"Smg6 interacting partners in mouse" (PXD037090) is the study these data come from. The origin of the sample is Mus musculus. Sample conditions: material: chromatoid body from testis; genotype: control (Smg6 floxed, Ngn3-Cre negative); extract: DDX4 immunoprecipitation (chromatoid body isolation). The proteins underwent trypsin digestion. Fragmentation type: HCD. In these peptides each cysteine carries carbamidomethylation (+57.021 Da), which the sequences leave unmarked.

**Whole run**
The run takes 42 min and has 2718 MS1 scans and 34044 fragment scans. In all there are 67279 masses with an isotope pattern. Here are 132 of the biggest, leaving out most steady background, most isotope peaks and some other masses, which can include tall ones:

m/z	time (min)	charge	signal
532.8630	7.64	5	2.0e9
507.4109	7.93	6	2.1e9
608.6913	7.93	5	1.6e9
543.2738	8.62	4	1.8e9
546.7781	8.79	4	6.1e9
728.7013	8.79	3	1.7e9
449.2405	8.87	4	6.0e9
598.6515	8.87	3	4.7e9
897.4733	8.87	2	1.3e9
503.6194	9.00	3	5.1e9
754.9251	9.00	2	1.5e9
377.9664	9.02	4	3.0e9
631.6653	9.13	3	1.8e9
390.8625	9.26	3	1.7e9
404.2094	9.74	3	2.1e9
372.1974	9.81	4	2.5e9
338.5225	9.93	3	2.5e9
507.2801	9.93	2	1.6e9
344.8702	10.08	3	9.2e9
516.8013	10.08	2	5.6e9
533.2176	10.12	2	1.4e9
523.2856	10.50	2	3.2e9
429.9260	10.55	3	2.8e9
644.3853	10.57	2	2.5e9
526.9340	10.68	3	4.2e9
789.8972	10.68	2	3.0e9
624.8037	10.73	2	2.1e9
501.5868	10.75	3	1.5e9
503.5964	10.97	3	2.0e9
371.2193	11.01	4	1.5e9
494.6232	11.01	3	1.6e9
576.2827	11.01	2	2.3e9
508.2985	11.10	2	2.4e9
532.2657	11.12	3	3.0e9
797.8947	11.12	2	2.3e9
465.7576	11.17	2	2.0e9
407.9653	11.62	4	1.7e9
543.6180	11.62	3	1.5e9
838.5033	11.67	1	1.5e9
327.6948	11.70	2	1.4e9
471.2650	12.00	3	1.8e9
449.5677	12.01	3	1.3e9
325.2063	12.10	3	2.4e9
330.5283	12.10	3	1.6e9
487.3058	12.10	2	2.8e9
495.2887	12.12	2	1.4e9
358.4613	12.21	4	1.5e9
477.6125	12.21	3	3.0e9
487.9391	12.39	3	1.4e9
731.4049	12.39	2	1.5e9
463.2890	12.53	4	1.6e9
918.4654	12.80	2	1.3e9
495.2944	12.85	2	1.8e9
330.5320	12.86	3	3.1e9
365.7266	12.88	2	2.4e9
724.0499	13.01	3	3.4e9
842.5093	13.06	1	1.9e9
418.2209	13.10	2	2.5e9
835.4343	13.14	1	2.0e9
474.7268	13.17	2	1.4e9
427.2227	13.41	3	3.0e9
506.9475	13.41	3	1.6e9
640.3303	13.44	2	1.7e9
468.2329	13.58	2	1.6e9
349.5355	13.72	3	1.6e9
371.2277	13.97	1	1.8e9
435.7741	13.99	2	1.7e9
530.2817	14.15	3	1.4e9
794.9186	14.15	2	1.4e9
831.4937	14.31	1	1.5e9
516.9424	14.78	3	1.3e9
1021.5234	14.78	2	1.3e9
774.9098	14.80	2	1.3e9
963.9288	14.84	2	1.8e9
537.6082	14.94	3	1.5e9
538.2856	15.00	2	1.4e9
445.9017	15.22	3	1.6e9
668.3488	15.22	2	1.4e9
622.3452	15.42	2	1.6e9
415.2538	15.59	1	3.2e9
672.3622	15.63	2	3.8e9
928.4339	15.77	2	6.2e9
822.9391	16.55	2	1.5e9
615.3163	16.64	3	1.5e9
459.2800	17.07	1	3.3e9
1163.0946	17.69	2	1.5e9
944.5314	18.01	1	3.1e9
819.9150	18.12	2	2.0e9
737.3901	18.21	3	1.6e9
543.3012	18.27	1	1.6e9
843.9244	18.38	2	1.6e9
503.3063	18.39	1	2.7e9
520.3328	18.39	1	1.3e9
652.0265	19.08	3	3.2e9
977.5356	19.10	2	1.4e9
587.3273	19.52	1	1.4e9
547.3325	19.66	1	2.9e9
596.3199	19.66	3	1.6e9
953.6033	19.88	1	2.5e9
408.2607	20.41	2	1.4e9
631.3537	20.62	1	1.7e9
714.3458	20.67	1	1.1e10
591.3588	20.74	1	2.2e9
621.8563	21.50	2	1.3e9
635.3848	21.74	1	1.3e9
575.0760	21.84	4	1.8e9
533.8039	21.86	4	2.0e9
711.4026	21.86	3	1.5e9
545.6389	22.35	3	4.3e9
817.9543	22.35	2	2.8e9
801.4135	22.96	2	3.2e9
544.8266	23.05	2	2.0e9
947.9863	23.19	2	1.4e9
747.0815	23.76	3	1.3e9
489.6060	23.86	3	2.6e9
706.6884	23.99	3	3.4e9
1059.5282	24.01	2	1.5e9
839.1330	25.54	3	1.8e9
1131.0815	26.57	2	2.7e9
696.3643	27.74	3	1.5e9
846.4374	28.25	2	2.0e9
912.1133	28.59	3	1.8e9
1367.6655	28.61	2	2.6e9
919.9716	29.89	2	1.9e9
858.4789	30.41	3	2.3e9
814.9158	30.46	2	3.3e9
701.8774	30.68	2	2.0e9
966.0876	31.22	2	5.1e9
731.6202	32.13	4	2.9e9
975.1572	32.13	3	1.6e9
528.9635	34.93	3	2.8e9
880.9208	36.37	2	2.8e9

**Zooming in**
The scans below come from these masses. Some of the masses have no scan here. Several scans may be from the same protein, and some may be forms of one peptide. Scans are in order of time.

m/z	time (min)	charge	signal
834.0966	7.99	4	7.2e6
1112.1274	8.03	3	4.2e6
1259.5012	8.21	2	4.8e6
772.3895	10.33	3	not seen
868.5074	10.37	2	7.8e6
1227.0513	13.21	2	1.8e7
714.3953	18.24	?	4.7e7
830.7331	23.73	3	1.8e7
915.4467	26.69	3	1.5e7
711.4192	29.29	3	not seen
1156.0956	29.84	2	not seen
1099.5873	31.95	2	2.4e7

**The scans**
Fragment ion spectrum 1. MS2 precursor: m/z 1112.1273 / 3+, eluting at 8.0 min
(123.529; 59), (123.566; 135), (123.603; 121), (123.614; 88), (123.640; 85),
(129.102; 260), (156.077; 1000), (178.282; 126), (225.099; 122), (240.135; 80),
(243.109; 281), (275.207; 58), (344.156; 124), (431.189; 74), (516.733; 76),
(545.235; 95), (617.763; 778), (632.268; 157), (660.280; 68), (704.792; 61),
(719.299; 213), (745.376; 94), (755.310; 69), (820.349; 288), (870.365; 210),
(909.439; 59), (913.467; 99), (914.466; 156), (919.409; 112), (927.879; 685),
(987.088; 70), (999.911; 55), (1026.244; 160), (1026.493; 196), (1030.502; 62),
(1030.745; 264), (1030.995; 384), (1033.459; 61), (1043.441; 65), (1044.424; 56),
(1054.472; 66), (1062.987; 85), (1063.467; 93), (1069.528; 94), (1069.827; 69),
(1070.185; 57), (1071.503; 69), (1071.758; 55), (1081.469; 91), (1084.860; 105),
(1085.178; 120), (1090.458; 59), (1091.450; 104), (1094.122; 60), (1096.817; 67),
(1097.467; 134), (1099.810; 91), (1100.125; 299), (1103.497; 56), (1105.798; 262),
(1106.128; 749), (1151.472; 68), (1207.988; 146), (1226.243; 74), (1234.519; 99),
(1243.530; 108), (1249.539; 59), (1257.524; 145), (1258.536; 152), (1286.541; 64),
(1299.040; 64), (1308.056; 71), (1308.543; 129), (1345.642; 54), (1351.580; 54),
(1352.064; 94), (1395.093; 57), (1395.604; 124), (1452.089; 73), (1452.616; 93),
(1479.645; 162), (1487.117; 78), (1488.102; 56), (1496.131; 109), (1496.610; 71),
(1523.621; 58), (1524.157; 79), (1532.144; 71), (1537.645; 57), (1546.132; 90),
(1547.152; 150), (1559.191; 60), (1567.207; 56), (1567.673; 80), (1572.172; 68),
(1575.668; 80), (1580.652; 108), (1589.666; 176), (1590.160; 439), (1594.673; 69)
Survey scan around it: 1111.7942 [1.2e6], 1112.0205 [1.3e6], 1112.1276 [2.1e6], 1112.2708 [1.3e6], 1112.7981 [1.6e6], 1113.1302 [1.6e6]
Matched peaks: [(156.077, "y_1+"), (243.109, "y_2+"), (344.156, "y_3+"), (431.189, "y_4+"), (545.235, "y_6+"), (632.268, "y_7+"), (719.299, "y_8+"), (820.349, "y_9+"), (919.409, "y_10+"), (1033.459, "y_11+"), (1479.645, "y_16+"), (1594.673, "y_17+"), (1151.472, "y_24++"), (987.088, "y_29+++"), (1537.645, "y_30++"), (660.280, "b_5+"), (516.733, "b_8++"), (1234.519, "b_10+"), (617.763, "b_10++"), (704.792, "b_12++"), (755.310, "b_13++"), (870.365, "b_15++"), (927.879, "b_16++"), (999.911, "b_18++"), (1207.988, "b_22++"), (1257.524, "b_23++"), (1308.056, "b_24++"), (1351.580, "b_25++"), (1395.093, "b_26++"), (1452.089, "b_28++"), (1546.132, "b_30++"), (1589.666, "b_31++"), (225.099, "y_2-H2O+"), (1091.450, "b_20-H2O++"), (1299.040, "b_24-H2O++"), (1487.117, "b_29-NH3++"), (1580.652, "b_31-H2O++"), (1105.798, "p-H2O+++"), (1106.128, "p-NH3+++"), (1395.604, "b_26++ isotope"), (1590.160, "b_31++ isotope")]
Candidate peptides:
#1 VCDRERSESDSSTTEDSGSNTNVTSSGGSTSH via the M+1 peak | 99%
Protein: Disintegrin and metalloproteinase domain-containing protein 5 (Adam5, Q3TTE0)

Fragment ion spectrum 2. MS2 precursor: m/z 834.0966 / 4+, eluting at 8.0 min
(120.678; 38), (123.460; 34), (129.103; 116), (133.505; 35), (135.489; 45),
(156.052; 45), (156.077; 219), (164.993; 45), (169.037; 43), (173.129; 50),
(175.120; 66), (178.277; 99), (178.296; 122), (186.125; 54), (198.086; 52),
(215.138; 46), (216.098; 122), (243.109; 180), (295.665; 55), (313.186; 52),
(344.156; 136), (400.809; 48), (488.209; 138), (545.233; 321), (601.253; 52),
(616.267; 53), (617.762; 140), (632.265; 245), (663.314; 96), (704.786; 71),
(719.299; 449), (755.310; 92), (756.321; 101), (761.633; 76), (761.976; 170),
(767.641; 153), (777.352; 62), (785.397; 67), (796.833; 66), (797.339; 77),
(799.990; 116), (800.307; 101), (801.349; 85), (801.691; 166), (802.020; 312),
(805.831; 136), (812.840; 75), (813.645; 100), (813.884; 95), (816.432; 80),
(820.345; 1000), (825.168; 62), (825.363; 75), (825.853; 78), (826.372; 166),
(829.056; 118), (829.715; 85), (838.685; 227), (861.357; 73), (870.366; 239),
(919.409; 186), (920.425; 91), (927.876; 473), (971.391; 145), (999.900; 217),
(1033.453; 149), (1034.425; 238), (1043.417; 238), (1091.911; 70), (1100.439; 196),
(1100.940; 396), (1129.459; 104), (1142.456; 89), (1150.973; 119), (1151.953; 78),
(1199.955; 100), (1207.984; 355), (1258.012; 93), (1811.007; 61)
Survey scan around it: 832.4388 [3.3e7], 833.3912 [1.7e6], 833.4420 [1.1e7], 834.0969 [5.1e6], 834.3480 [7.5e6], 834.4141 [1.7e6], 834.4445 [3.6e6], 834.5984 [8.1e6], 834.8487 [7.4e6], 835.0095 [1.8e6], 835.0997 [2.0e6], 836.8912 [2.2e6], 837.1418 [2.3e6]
Matched peaks: [(156.077, "y_1+"), (243.109, "y_2+"), (344.156, "y_3+"), (216.098, "y_4++"), (488.209, "y_5+"), (545.233, "y_6+"), (632.265, "y_7+"), (719.299, "y_8+"), (820.345, "y_9+"), (919.409, "y_10+"), (1033.453, "y_11+"), (617.762, "b_10++"), (704.786, "b_12++"), (755.310, "b_13++"), (805.831, "b_14++"), (870.366, "b_15++"), (927.876, "b_16++"), (971.391, "b_17++"), (999.900, "b_18++"), (1043.417, "b_19++"), (1100.439, "b_20++"), (1150.973, "b_21++"), (767.641, "b_21+++"), (1207.984, "b_22++"), (838.685, "b_23+++"), (616.267, "y_13-NH3++"), (796.833, "b_14-H2O++"), (797.339, "b_14-NH3++"), (861.357, "b_15-H2O++"), (1034.425, "b_19-H2O++"), (1091.911, "b_20-NH3++"), (1142.456, "b_21-NH3++"), (1100.940, "b_20++ isotope")]
Candidate peptides:
#1 VCDRERSESDSSTTEDSGSNTNVTSSGGSTSH | 99%
Protein: Disintegrin and metalloproteinase domain-containing protein 5 (Adam5, Q3TTE0)

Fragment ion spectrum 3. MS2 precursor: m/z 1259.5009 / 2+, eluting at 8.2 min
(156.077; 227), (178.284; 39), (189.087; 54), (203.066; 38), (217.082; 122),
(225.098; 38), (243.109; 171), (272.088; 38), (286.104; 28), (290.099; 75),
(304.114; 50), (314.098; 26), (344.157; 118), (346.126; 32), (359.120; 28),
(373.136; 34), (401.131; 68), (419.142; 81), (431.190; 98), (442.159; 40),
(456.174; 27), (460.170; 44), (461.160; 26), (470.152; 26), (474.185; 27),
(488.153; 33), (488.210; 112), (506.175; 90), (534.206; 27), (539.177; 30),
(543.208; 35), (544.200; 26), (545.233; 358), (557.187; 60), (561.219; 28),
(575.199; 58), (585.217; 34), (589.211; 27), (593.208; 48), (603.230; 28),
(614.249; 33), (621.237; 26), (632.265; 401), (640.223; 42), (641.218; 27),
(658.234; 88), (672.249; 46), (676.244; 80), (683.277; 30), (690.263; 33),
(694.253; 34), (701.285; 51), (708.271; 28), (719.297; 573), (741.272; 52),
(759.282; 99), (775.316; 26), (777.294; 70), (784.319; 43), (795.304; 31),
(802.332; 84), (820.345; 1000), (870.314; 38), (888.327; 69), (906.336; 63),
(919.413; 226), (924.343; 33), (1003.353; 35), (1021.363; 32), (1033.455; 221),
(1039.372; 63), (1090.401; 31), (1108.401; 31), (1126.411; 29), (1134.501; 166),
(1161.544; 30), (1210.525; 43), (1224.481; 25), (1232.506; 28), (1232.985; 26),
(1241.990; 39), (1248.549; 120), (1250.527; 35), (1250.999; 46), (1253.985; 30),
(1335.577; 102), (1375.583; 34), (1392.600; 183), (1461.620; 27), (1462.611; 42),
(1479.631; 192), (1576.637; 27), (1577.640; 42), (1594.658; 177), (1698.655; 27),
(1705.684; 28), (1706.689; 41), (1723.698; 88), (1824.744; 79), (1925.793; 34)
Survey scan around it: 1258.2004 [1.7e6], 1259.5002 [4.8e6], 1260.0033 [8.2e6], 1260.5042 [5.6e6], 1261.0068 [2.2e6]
Against scan 2, this peptide measures about 815.37 Da lighter. Shared peaks include that scan's y_3+, y_5+, y_6+, y_7+, y_8+, y_9+, y_10+ and y_11+.
Matched peaks: [(156.077, "y_1+"), (243.109, "y_2+"), (344.157, "y_3+"), (431.190, "y_4+"), (488.210, "y_5+"), (545.233, "y_6+"), (632.265, "y_7+"), (719.297, "y_8+"), (820.345, "y_9+"), (919.413, "y_10+"), (1033.455, "y_11+"), (1134.501, "y_12+"), (1248.549, "y_13+"), (1335.577, "y_14+"), (1392.600, "y_15+"), (1479.631, "y_16+"), (1594.658, "y_17+"), (1723.698, "y_18+"), (1824.744, "y_19+"), (1925.793, "y_20+"), (217.082, "b_2+"), (304.114, "b_3+"), (419.142, "b_4+"), (506.175, "b_5+"), (593.208, "b_6+"), (694.253, "b_7+"), (795.304, "b_8+"), (924.343, "b_9+"), (1039.372, "b_10+"), (1126.411, "b_11+"), (1698.655, "b_17+"), (225.098, "y_2-H2O+"), (614.249, "y_7-H2O+"), (701.285, "y_8-H2O+"), (802.332, "y_9-H2O+"), (1375.583, "y_15-NH3+"), (1461.620, "y_16-H2O+"), (1462.611, "y_16-NH3+"), (1576.637, "y_17-H2O+"), (1577.640, "y_17-NH3+"), (1705.684, "y_18-H2O+"), (1706.689, "y_18-NH3+"), (286.104, "b_3-H2O+"), (401.131, "b_4-H2O+"), (575.199, "b_6-H2O+"), (676.244, "b_7-H2O+"), (777.294, "b_8-H2O+"), (906.336, "b_9-H2O+"), (1021.363, "b_10-H2O+"), (1108.401, "b_11-H2O+"), (189.087, "a_2+"), (1250.999, "p-NH3++"), (203.066, "internal SD"), (272.088, "internal SDS-H2O"), (290.099, "internal SDS"), (346.126, "internal TED")]
Candidate peptides:
#1 SESDSSTTEDSGSNTNVTSSGGSTSH | 99%
Protein: Disintegrin and metalloproteinase domain-containing protein 5 (Adam5, Q3TTE0)

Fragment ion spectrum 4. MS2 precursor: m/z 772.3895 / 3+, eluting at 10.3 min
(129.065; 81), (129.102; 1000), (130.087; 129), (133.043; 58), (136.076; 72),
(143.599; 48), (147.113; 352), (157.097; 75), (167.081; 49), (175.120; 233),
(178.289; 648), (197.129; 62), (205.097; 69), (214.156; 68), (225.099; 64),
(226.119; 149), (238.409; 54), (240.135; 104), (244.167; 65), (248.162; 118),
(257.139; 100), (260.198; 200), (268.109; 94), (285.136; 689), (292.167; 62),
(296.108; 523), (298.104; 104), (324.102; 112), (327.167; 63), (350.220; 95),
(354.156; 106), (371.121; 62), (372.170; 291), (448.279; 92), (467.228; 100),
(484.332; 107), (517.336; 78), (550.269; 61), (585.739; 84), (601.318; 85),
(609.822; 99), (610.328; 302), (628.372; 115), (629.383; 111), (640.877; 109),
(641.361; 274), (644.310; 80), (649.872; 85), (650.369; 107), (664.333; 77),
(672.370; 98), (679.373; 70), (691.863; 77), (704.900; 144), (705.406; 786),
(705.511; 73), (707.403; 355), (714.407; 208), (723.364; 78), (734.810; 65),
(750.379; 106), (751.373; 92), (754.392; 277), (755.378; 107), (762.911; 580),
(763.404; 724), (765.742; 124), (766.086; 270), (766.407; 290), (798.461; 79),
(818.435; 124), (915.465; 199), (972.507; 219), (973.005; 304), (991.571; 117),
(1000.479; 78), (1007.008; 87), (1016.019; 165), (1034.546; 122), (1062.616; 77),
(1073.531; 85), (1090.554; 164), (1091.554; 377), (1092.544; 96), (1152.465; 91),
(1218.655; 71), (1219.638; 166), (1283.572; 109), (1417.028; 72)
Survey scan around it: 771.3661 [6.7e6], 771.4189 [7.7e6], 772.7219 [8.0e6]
Matched peaks: [(147.113, "y_1+"), (248.162, "y_2+"), (448.279, "y_4+"), (991.571, "y_9+"), (1062.616, "y_10+"), (972.507, "y_18++"), (1016.019, "y_19++"), (285.136, "b_2+"), (372.170, "b_3+"), (129.102, "y_1-H2O+"), (130.087, "y_1-NH3+"), (915.465, "y_17-NH3++"), (1007.008, "y_19-H2O++"), (354.156, "b_3-H2O+"), (257.139, "a_2+"), (973.005, "y_18++ isotope")]
Candidate peptides:
#1 FHSPPDKDEAEATSQKVTVTK | 90%
Protein: DNA repair protein XRCC1 (Xrcc1, Q60596)

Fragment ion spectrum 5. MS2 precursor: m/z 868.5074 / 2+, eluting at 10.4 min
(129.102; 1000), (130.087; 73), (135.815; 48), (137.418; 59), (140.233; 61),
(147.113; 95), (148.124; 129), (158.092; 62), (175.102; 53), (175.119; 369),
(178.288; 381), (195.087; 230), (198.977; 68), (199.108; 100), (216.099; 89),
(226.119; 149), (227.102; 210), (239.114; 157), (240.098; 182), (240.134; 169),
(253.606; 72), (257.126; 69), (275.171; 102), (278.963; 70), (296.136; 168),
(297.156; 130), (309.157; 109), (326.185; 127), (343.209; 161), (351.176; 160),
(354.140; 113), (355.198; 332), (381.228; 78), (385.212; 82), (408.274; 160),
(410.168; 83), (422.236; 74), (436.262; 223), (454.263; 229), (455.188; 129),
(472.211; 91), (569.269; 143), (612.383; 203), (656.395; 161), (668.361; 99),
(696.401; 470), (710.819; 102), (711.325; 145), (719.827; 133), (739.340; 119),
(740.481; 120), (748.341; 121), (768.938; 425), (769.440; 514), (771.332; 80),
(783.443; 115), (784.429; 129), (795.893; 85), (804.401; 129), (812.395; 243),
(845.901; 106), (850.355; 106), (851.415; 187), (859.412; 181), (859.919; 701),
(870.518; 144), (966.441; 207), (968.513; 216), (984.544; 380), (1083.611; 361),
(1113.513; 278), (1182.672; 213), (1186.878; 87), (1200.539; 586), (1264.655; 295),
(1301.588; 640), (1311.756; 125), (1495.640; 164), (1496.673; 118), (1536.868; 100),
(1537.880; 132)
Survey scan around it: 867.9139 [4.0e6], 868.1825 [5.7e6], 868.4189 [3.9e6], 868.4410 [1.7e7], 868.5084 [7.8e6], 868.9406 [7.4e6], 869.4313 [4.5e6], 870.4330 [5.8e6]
Matched peaks: [(175.119, "y_1+"), (612.383, "y_5+"), (740.481, "y_6+"), (984.544, "y_8+"), (1083.611, "y_9+"), (1182.672, "y_10+"), (1536.868, "y_13+"), (768.938, "y_13++"), (158.092, "y_1-NH3+"), (769.440, "y_13++ isotope"), (1537.880, "y_13+ isotope")]
Candidate peptides:
#1 AKPEKVVDEKPLNIR | 99%
Protein: Apoptotic chromatin condensation inducer in the nucleus (Acin1, Q9JIX8)

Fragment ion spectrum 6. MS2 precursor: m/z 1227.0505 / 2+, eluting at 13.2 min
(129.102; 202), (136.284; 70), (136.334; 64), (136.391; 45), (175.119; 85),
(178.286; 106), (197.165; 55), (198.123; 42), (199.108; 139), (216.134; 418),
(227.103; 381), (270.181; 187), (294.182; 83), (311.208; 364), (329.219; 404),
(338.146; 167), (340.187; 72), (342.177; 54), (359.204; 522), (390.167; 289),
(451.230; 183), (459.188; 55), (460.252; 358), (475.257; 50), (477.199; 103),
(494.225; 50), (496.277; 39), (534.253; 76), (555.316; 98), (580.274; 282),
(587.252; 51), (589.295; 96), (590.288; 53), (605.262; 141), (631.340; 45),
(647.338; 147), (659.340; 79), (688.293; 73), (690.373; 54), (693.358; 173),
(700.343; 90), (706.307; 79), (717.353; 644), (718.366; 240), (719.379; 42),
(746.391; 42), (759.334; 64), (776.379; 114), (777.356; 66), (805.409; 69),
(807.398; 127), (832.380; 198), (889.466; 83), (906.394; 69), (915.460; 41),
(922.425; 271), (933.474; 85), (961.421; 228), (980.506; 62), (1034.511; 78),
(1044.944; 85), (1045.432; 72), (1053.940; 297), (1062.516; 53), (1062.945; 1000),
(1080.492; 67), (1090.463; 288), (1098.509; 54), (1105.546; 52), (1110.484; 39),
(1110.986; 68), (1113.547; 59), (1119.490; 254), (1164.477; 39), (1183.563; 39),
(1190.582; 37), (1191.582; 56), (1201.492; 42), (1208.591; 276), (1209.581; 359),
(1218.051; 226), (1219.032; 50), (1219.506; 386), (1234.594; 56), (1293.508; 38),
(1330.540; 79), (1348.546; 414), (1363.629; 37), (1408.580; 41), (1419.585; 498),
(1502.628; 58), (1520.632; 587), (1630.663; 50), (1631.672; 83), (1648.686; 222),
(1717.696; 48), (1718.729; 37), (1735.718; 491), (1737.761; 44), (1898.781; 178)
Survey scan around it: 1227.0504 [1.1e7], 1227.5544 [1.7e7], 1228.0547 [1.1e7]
Matched peaks: [(175.119, "y_1+"), (359.204, "y_3+"), (460.252, "y_4+"), (589.295, "y_5+"), (717.353, "y_6+"), (832.380, "y_7+"), (961.421, "y_8+"), (1090.463, "y_9+"), (1219.506, "y_10+"), (1348.546, "y_11+"), (1419.585, "y_12+"), (1520.632, "y_13+"), (1648.686, "y_14+"), (1735.718, "y_15+"), (1898.781, "y_16+"), (1062.945, "y_18++"), (1119.490, "y_19++"), (216.134, "b_2+"), (329.219, "b_3+"), (555.316, "b_5+"), (805.409, "b_7+"), (933.474, "b_8+"), (1034.511, "b_9+"), (1105.546, "b_10+"), (1234.594, "b_11+"), (1363.629, "b_12+"), (342.177, "y_3-NH3+"), (1201.492, "y_10-H2O+"), (1330.540, "y_11-H2O+"), (1502.628, "y_13-H2O+"), (1630.663, "y_14-H2O+"), (1631.672, "y_14-NH3+"), (1717.696, "y_15-H2O+"), (1053.940, "y_18-H2O++"), (1110.484, "y_19-H2O++"), (1110.986, "y_19-NH3++"), (198.123, "b_2-H2O+"), (199.108, "b_2-NH3+"), (311.208, "b_3-H2O+"), (915.460, "b_8-H2O+"), (1718.729, "b_15-H2O+"), (1218.051, "p-H2O++"), (227.103, "internal PE"), (340.187, "internal LPE"), (390.167, "internal PEY"), (477.199, "internal PEYS"), (706.307, "internal PEYSQT")]
Candidate peptides:
#1 SKLPEYSQTAEEEEDQETPSR | 99%
Protein: Apoptotic chromatin condensation inducer in the nucleus (Acin1, Q9JIX8)

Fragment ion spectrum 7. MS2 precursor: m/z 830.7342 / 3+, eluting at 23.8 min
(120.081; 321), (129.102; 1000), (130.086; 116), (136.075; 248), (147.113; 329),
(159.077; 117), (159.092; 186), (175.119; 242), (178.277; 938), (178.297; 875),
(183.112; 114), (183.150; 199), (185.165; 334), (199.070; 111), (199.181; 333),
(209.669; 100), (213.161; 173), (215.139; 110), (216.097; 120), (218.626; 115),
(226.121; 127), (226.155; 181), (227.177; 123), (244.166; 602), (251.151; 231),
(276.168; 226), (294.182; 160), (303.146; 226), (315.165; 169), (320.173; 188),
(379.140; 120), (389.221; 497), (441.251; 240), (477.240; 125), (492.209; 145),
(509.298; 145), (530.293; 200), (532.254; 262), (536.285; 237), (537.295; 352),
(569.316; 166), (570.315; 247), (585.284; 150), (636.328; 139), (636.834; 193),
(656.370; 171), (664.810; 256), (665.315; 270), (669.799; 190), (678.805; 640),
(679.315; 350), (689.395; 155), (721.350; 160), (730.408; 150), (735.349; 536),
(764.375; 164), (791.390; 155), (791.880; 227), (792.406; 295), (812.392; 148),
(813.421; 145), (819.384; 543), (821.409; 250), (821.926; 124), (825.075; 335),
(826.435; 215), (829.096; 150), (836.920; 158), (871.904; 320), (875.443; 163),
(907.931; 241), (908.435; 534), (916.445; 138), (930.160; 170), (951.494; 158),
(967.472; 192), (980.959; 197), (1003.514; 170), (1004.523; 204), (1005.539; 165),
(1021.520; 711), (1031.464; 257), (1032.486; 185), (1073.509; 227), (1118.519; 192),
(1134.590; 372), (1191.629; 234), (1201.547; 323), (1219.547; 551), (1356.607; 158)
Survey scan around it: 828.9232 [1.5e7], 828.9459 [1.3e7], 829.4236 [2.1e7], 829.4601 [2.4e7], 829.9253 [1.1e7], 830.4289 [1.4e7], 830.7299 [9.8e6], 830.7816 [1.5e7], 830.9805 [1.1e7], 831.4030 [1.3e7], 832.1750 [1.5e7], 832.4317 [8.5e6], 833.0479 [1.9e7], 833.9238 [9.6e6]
Matched peaks: [(147.113, "y_1+"), (244.166, "y_2+"), (530.293, "y_5+"), (908.435, "y_8+"), (1021.520, "y_9+"), (1134.590, "y_10+"), (636.328, "y_11++"), (320.173, "b_2+"), (532.254, "b_4+"), (819.384, "b_6+"), (916.445, "b_7+"), (1031.464, "b_8+"), (1219.547, "b_10+"), (1356.607, "b_11+"), (678.805, "b_11++"), (735.349, "b_12++"), (791.880, "b_13++"), (871.904, "b_14++"), (980.959, "b_16++"), (1073.509, "b_18++"), (129.102, "y_1-H2O+"), (130.086, "y_1-NH3+"), (226.155, "y_2-H2O+"), (441.251, "y_4-H2O+"), (1003.514, "y_9-H2O+"), (303.146, "b_2-NH3+"), (1201.547, "b_10-H2O+"), (669.799, "b_11-H2O++"), (791.390, "a_6+"), (120.081, "Imm-F"), (136.075, "Imm-Y"), (159.092, "Imm-W"), (636.834, "y_11++ isotope"), (1004.523, "y_9-H2O+ isotope")]
Candidate peptides:
#1 YRPDWTPDSTHLICAFANTPK | 99%
Protein: DNA repair protein XRCC1 (Xrcc1, Q60596)

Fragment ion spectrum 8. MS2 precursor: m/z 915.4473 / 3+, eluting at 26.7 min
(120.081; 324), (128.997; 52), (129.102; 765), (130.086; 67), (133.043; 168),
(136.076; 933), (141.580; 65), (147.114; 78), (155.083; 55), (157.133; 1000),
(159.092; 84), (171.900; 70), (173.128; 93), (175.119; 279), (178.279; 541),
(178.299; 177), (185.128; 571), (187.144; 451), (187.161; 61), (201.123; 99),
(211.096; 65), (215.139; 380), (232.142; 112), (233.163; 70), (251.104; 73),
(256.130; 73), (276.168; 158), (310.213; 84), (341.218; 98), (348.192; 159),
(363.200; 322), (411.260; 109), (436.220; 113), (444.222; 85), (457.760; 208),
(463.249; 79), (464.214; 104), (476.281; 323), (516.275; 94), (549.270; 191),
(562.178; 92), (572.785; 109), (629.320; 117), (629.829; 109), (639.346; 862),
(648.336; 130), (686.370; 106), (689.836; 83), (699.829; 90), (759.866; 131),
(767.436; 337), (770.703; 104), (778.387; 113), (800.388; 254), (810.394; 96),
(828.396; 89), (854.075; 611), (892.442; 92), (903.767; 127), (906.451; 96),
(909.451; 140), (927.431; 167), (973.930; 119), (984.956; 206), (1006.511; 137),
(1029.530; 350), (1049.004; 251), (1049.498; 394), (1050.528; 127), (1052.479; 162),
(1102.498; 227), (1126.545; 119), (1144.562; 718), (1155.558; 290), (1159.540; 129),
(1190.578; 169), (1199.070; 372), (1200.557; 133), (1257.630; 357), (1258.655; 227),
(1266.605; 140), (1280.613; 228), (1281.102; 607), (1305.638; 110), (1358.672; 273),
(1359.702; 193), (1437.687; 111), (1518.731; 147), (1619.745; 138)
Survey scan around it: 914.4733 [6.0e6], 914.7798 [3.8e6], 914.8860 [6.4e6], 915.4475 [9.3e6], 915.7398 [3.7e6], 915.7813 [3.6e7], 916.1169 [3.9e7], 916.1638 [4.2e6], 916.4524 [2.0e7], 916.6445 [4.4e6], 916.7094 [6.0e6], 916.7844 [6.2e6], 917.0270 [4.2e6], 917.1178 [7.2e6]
Matched peaks: [(175.119, "y_1+"), (276.168, "y_2+"), (363.200, "y_3+"), (476.281, "y_4+"), (639.346, "y_5+"), (767.436, "y_6+"), (457.760, "y_7++"), (1029.530, "y_8+"), (1144.562, "y_9+"), (572.785, "y_9++"), (1257.630, "y_10+"), (629.320, "y_10++"), (1358.672, "y_11+"), (1518.731, "y_12+"), (759.866, "y_12++"), (1619.745, "y_13+"), (810.394, "y_13++"), (927.431, "y_15++"), (984.956, "y_16++"), (1049.004, "y_17++"), (1155.558, "y_20++"), (1199.070, "y_21++"), (1280.613, "y_22++"), (854.075, "y_22+++"), (185.128, "b_2+"), (348.192, "b_3+"), (549.270, "b_6+"), (648.336, "b_7+"), (1126.545, "y_9-H2O+"), (1190.578, "y_21-NH3++"), (157.133, "a_2+"), (909.451, "p-H2O+++"), (173.128, "internal LS-CO"), (187.144, "internal TL-CO"), (201.123, "internal LS"), (215.139, "internal TL"), (251.104, "internal YS"), (120.081, "Imm-F"), (133.043, "Imm-C(cam)"), (136.076, "Imm-Y"), (1049.498, "y_17++ isotope")]
Candidate peptides:
#1 AIYSGGVKDFSTCTLDDFKYLSTR | 99%
Protein: Disintegrin and metalloproteinase domain-containing protein 5 (Adam5, Q3TTE0)

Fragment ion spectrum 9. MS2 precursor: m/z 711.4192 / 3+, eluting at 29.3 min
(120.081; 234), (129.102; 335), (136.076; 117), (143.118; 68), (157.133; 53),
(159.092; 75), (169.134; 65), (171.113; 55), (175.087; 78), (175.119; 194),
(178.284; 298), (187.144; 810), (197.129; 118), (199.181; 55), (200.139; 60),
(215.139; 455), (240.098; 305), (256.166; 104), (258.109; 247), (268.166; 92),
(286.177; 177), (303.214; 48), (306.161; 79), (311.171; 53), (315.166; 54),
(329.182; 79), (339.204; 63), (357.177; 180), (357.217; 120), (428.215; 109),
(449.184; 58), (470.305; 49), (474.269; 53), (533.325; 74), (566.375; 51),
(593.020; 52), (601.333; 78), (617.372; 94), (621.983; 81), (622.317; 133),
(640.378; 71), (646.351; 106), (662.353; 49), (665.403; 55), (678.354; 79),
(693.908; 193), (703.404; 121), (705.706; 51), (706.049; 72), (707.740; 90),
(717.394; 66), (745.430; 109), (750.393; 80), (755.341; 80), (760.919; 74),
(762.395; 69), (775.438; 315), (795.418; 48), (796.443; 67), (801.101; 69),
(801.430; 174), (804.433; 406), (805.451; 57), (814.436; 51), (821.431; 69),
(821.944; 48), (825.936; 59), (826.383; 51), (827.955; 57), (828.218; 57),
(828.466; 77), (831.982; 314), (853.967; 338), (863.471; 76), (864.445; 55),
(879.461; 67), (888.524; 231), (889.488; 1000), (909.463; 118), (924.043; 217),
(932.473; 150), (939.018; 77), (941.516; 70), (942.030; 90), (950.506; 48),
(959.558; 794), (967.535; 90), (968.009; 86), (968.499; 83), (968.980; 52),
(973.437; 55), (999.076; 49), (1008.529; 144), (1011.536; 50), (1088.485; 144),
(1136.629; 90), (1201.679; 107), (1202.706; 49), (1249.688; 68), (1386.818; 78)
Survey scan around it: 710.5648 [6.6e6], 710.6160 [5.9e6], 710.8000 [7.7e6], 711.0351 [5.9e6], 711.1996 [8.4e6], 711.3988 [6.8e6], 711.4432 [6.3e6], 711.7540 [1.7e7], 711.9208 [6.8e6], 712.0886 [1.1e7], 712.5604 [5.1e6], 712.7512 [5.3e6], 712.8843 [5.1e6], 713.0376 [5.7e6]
Matched peaks: [(175.119, "y_1+"), (303.214, "y_2+"), (617.372, "y_5+"), (745.430, "y_6+"), (959.558, "y_8+"), (1201.679, "y_10+"), (665.403, "y_11++"), (1386.818, "y_12+"), (693.908, "y_12++"), (775.438, "y_13++"), (831.982, "y_14++"), (888.524, "y_15++"), (924.043, "y_16++"), (215.139, "b_2+"), (286.177, "b_3+"), (357.217, "b_4+"), (197.129, "b_2-H2O+"), (268.166, "b_3-H2O+"), (339.204, "b_4-H2O+"), (187.144, "a_2+"), (256.166, "internal IAA"), (311.171, "internal LQS-H2O"), (315.166, "internal SQV"), (329.182, "internal LQS"), (136.076, "Imm-Y")]
Candidate peptides:
#1 TIAALIYGKLETLQSQVKR | 99%
Protein: DnaJ homolog subfamily C member 10 (Dnajc10, Q9DC23)

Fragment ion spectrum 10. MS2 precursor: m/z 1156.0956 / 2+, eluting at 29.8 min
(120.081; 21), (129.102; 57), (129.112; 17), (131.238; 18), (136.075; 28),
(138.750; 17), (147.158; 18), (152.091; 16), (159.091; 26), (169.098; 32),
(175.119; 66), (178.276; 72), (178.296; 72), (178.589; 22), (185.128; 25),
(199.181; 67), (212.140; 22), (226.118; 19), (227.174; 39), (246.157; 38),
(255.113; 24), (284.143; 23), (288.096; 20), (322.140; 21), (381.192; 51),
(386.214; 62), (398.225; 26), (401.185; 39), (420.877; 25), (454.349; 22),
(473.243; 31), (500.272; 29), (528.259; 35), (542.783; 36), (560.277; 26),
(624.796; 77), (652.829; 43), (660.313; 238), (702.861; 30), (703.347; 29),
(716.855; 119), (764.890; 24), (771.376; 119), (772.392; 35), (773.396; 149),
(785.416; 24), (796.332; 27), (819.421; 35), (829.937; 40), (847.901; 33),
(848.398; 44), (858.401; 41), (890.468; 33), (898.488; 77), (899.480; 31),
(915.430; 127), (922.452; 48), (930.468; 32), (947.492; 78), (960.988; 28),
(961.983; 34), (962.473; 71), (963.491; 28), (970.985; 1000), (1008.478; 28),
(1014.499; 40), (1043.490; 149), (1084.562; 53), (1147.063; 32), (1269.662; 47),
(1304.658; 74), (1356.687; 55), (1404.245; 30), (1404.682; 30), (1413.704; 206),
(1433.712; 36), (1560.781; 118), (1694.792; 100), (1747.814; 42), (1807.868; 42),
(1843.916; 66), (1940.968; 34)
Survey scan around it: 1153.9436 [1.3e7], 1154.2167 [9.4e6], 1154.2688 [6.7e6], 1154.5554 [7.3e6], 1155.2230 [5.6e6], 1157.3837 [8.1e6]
Matched peaks: [(175.119, "y_1+"), (386.214, "y_3+"), (473.243, "y_4+"), (560.277, "y_5+"), (771.376, "y_7+"), (858.401, "y_8+"), (915.430, "y_9+"), (1043.490, "y_10+"), (1269.662, "y_12+"), (1356.687, "y_13+"), (1413.704, "y_14+"), (1560.781, "y_15+"), (1843.916, "y_17+"), (922.452, "y_17++"), (1940.968, "y_18+"), (970.985, "y_18++"), (1014.499, "y_19++"), (227.174, "b_2+"), (898.488, "b_8+"), (772.392, "y_15-NH3++"), (961.983, "y_18-H2O++"), (962.473, "y_18-NH3++"), (199.181, "a_2+"), (381.192, "internal PPW"), (528.259, "internal PPWF"), (120.081, "Imm-F"), (159.091, "Imm-W")]
Candidate peptides:
#1 LIGSPPWFGSLIQGSPNSSPNR | 99%
Protein: Inactive serine/threonine-protein kinase TEX14 (Tex14, Q7M6U3)

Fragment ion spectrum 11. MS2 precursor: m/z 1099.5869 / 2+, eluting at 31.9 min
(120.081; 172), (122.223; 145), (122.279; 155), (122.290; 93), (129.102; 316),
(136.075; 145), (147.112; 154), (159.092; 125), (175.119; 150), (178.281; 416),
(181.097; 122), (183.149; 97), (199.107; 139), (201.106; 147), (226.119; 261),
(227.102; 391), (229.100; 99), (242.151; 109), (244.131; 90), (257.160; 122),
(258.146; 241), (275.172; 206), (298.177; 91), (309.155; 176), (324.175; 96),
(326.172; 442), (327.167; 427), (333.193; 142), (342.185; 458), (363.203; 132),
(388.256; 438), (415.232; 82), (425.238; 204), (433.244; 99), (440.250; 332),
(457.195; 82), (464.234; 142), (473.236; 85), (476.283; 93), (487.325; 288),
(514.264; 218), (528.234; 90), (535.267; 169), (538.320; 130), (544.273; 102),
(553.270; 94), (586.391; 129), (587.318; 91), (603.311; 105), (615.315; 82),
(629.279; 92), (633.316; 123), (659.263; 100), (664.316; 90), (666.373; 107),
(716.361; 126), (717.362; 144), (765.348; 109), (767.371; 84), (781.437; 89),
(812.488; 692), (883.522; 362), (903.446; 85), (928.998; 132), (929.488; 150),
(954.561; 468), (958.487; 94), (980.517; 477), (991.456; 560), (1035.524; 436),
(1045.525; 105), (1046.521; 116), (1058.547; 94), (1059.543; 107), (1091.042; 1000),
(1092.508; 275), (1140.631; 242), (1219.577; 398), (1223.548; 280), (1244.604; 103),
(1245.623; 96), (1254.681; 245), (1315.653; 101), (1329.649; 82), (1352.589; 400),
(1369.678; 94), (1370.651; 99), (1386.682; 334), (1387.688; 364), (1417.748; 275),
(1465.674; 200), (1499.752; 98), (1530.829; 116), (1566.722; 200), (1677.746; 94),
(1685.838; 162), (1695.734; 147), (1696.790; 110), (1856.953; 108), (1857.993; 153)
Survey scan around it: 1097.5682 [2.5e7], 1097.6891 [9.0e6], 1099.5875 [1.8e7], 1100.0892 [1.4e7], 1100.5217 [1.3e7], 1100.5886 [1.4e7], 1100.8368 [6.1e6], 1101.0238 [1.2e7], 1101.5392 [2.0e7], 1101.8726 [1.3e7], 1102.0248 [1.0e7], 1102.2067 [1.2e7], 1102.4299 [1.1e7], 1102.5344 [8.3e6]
Matched peaks: [(147.112, "y_1+"), (275.172, "y_2+"), (388.256, "y_3+"), (487.325, "y_4+"), (586.391, "y_5+"), (812.488, "y_7+"), (883.522, "y_8+"), (954.561, "y_9+"), (1140.631, "y_10+"), (1254.681, "y_11+"), (1417.748, "y_12+"), (1530.829, "y_13+"), (928.998, "y_16++"), (229.100, "b_2+"), (342.185, "b_3+"), (781.437, "b_7+"), (1244.604, "b_10+"), (1315.653, "b_11+"), (1386.682, "b_12+"), (129.102, "y_1-H2O+"), (257.160, "y_2-H2O+"), (258.146, "y_2-NH3+"), (324.175, "b_3-H2O+"), (201.106, "a_2+"), (309.155, "internal PTQ-H2O"), (326.172, "internal PEV"), (327.167, "internal PTQ"), (425.238, "internal PEVV"), (440.250, "internal LPTQ"), (538.320, "internal PEVVL"), (603.311, "internal PTQLY"), (136.075, "Imm-Y"), (159.092, "Imm-W"), (1387.688, "b_12+ isotope")]
Candidate peptides:
#1 MPLPTQLYNWAAPEVVLQK | 99%
Protein: Inactive serine/threonine-protein kinase TEX14 (Tex14, Q7M6U3)
Another precursor seems to contribute: ELRDWGLSFDSNLLSFSGR (2+), giving y_1+ 175.119, b_4+ 514.264, y_5+ 553.270, y_9+ 980.517, b_10+ 1219.577, y_12+ 1329.649, y_14+ 1499.752

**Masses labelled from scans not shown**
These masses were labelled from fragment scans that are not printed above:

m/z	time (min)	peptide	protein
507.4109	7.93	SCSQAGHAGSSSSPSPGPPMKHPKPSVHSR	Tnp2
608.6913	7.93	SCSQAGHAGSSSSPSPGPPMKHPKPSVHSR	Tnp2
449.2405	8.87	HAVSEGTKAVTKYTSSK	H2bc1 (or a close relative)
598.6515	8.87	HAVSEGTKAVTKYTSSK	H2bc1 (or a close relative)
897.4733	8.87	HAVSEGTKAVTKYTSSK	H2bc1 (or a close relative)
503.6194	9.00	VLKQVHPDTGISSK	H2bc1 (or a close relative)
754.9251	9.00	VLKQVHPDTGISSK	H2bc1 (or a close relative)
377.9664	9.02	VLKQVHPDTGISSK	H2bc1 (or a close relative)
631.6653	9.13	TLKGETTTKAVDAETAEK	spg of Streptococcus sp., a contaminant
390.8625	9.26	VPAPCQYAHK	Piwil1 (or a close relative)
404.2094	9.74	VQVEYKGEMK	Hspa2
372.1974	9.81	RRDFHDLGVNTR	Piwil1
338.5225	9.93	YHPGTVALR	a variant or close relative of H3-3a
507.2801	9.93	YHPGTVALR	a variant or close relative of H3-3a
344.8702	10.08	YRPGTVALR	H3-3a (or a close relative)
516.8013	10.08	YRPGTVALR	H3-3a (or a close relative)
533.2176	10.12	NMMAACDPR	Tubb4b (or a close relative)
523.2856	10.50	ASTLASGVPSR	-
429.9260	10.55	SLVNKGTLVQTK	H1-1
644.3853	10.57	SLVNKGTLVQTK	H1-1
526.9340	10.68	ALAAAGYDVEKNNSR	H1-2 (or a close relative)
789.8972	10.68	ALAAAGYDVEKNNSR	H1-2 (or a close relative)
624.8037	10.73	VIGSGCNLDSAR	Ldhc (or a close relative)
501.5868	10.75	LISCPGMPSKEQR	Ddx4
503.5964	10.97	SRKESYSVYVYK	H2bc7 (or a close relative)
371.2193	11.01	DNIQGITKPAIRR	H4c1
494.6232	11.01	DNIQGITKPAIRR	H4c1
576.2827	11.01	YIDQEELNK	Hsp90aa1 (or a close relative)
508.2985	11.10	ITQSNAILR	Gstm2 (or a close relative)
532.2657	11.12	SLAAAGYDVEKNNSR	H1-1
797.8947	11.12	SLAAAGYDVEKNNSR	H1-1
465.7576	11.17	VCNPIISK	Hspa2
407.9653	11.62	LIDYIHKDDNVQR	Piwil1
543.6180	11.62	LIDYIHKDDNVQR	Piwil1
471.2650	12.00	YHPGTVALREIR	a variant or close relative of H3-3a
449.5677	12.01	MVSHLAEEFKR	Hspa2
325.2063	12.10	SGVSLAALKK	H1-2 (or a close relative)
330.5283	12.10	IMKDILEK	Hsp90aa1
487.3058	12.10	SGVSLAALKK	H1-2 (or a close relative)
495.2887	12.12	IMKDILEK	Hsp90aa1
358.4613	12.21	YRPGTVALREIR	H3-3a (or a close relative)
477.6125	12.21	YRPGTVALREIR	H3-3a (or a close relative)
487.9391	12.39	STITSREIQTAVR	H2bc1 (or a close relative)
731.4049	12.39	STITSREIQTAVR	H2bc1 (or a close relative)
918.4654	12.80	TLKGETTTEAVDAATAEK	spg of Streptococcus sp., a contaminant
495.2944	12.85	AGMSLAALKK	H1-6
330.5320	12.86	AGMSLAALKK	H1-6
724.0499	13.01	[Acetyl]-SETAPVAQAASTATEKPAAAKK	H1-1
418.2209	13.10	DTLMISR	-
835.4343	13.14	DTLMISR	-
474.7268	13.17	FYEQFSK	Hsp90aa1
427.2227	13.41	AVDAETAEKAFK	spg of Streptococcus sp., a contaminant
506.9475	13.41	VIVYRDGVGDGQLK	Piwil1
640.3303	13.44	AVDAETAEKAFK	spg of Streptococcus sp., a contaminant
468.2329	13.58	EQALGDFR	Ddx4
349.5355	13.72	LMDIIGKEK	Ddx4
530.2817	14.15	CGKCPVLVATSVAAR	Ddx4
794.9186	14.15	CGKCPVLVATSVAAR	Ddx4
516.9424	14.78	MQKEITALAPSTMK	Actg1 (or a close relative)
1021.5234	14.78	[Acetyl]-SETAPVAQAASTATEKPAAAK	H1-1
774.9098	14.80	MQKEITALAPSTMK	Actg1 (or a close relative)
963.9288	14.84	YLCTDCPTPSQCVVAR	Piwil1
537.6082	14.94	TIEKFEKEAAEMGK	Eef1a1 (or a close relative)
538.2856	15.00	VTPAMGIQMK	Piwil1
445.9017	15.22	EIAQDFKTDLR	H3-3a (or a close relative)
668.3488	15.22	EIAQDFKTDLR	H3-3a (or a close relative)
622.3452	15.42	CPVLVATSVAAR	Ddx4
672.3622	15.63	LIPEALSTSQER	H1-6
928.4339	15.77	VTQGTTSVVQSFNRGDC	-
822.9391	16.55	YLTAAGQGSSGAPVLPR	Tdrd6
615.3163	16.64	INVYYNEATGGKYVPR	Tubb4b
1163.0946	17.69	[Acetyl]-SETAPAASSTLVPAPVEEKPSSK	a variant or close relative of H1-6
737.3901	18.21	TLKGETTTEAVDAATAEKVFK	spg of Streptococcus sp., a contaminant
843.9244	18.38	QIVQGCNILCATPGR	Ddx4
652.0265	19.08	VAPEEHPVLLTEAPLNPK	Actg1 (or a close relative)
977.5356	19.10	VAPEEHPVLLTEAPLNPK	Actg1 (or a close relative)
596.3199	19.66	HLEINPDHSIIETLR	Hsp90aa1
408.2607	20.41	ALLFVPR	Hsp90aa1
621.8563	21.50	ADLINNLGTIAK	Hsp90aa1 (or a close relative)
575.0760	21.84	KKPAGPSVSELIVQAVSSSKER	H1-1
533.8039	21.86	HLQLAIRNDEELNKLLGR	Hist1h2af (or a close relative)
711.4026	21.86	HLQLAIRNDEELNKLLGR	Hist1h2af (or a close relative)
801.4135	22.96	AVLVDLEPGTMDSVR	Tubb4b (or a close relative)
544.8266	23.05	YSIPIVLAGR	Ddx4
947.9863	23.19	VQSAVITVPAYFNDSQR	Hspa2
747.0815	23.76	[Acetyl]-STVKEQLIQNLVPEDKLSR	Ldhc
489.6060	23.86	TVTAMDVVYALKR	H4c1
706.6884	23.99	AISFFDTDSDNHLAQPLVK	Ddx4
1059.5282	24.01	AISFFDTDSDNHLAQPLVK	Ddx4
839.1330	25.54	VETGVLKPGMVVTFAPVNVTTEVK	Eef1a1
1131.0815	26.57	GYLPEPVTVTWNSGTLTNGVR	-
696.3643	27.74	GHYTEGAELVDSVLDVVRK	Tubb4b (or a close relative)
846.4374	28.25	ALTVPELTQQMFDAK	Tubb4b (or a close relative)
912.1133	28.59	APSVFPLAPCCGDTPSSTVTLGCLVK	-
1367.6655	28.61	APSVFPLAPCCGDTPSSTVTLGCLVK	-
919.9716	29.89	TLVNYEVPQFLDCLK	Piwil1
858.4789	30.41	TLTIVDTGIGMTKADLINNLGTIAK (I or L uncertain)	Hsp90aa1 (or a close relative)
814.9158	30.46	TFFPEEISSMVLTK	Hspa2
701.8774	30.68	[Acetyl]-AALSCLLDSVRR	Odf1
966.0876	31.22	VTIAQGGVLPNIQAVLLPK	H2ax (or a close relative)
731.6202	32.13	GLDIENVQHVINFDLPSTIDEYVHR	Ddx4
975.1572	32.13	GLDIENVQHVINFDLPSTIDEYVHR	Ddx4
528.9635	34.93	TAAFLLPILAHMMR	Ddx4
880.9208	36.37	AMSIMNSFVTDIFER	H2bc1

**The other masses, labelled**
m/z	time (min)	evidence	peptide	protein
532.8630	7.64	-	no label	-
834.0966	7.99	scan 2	VCDRERSESDSSTTEDSGSNTNVTSSGGSTSH	Adam5
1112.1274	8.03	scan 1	VCDRERSESDSSTTEDSGSNTNVTSSGGSTSH via the M+1 peak	Adam5
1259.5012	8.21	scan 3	SESDSSTTEDSGSNTNVTSSGGSTSH	Adam5
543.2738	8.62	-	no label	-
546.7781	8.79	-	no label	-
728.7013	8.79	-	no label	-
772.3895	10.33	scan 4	FHSPPDKDEAEATSQKVTVTK	Xrcc1
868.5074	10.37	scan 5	AKPEKVVDEKPLNIR	Acin1
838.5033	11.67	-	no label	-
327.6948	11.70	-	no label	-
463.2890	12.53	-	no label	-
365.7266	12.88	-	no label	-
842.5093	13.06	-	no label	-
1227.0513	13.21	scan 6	SKLPEYSQTAEEEEDQETPSR	Acin1
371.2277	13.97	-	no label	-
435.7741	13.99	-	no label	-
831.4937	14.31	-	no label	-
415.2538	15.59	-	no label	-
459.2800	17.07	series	probably a PEG-type polymer or detergent, in a series 44.026 Da apart in neutral mass	-
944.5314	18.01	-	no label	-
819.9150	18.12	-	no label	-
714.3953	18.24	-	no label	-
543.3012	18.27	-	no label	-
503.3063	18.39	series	probably a PEG-type polymer or detergent, in a series 44.026 Da apart in neutral mass	-
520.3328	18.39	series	probably a PEG-type polymer or detergent, in a series 44.026 Da apart in neutral mass	-
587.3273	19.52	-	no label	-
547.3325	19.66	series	probably a PEG-type polymer or detergent, in a series 44.026 Da apart in neutral mass	-
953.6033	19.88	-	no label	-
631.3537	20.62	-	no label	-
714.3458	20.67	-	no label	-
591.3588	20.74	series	probably a PEG-type polymer or detergent, in a series 44.026 Da apart in neutral mass	-
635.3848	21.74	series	probably a PEG-type polymer or detergent, in a series 44.026 Da apart in neutral mass	-
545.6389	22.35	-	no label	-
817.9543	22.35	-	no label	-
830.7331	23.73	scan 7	YRPDWTPDSTHLICAFANTPK	Xrcc1
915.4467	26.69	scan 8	AIYSGGVKDFSTCTLDDFKYLSTR	Adam5
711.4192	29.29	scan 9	TIAALIYGKLETLQSQVKR	Dnajc10
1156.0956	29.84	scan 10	LIGSPPWFGSLIQGSPNSSPNR	Tex14
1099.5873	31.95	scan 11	MPLPTQLYNWAAPEVVLQK	Tex14

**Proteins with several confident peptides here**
- Scans 1, 2, 3 and 8: 3 peptides of Disintegrin and metalloproteinase domain-containing protein 5 (Adam5, Q3TTE0). These scans cover residues 345-368 and 720-751 of its 751 residues.
- Scans 4 and 7: 2 peptides of DNA repair protein XRCC1 (Xrcc1, Q60596). These scans cover residues 151-171 and 349-369 of its 631 residues.
- Scans 5 and 6: 2 peptides of Apoptotic chromatin condensation inducer in the nucleus (Acin1, Q9JIX8). These scans cover residues 236-256 and 317-331 of its 1338 residues.
- Scans 10 and 11: 2 peptides of Inactive serine/threonine-protein kinase TEX14 (Tex14, Q7M6U3). These scans cover residues 172-193 and 407-425 of its 1450 residues.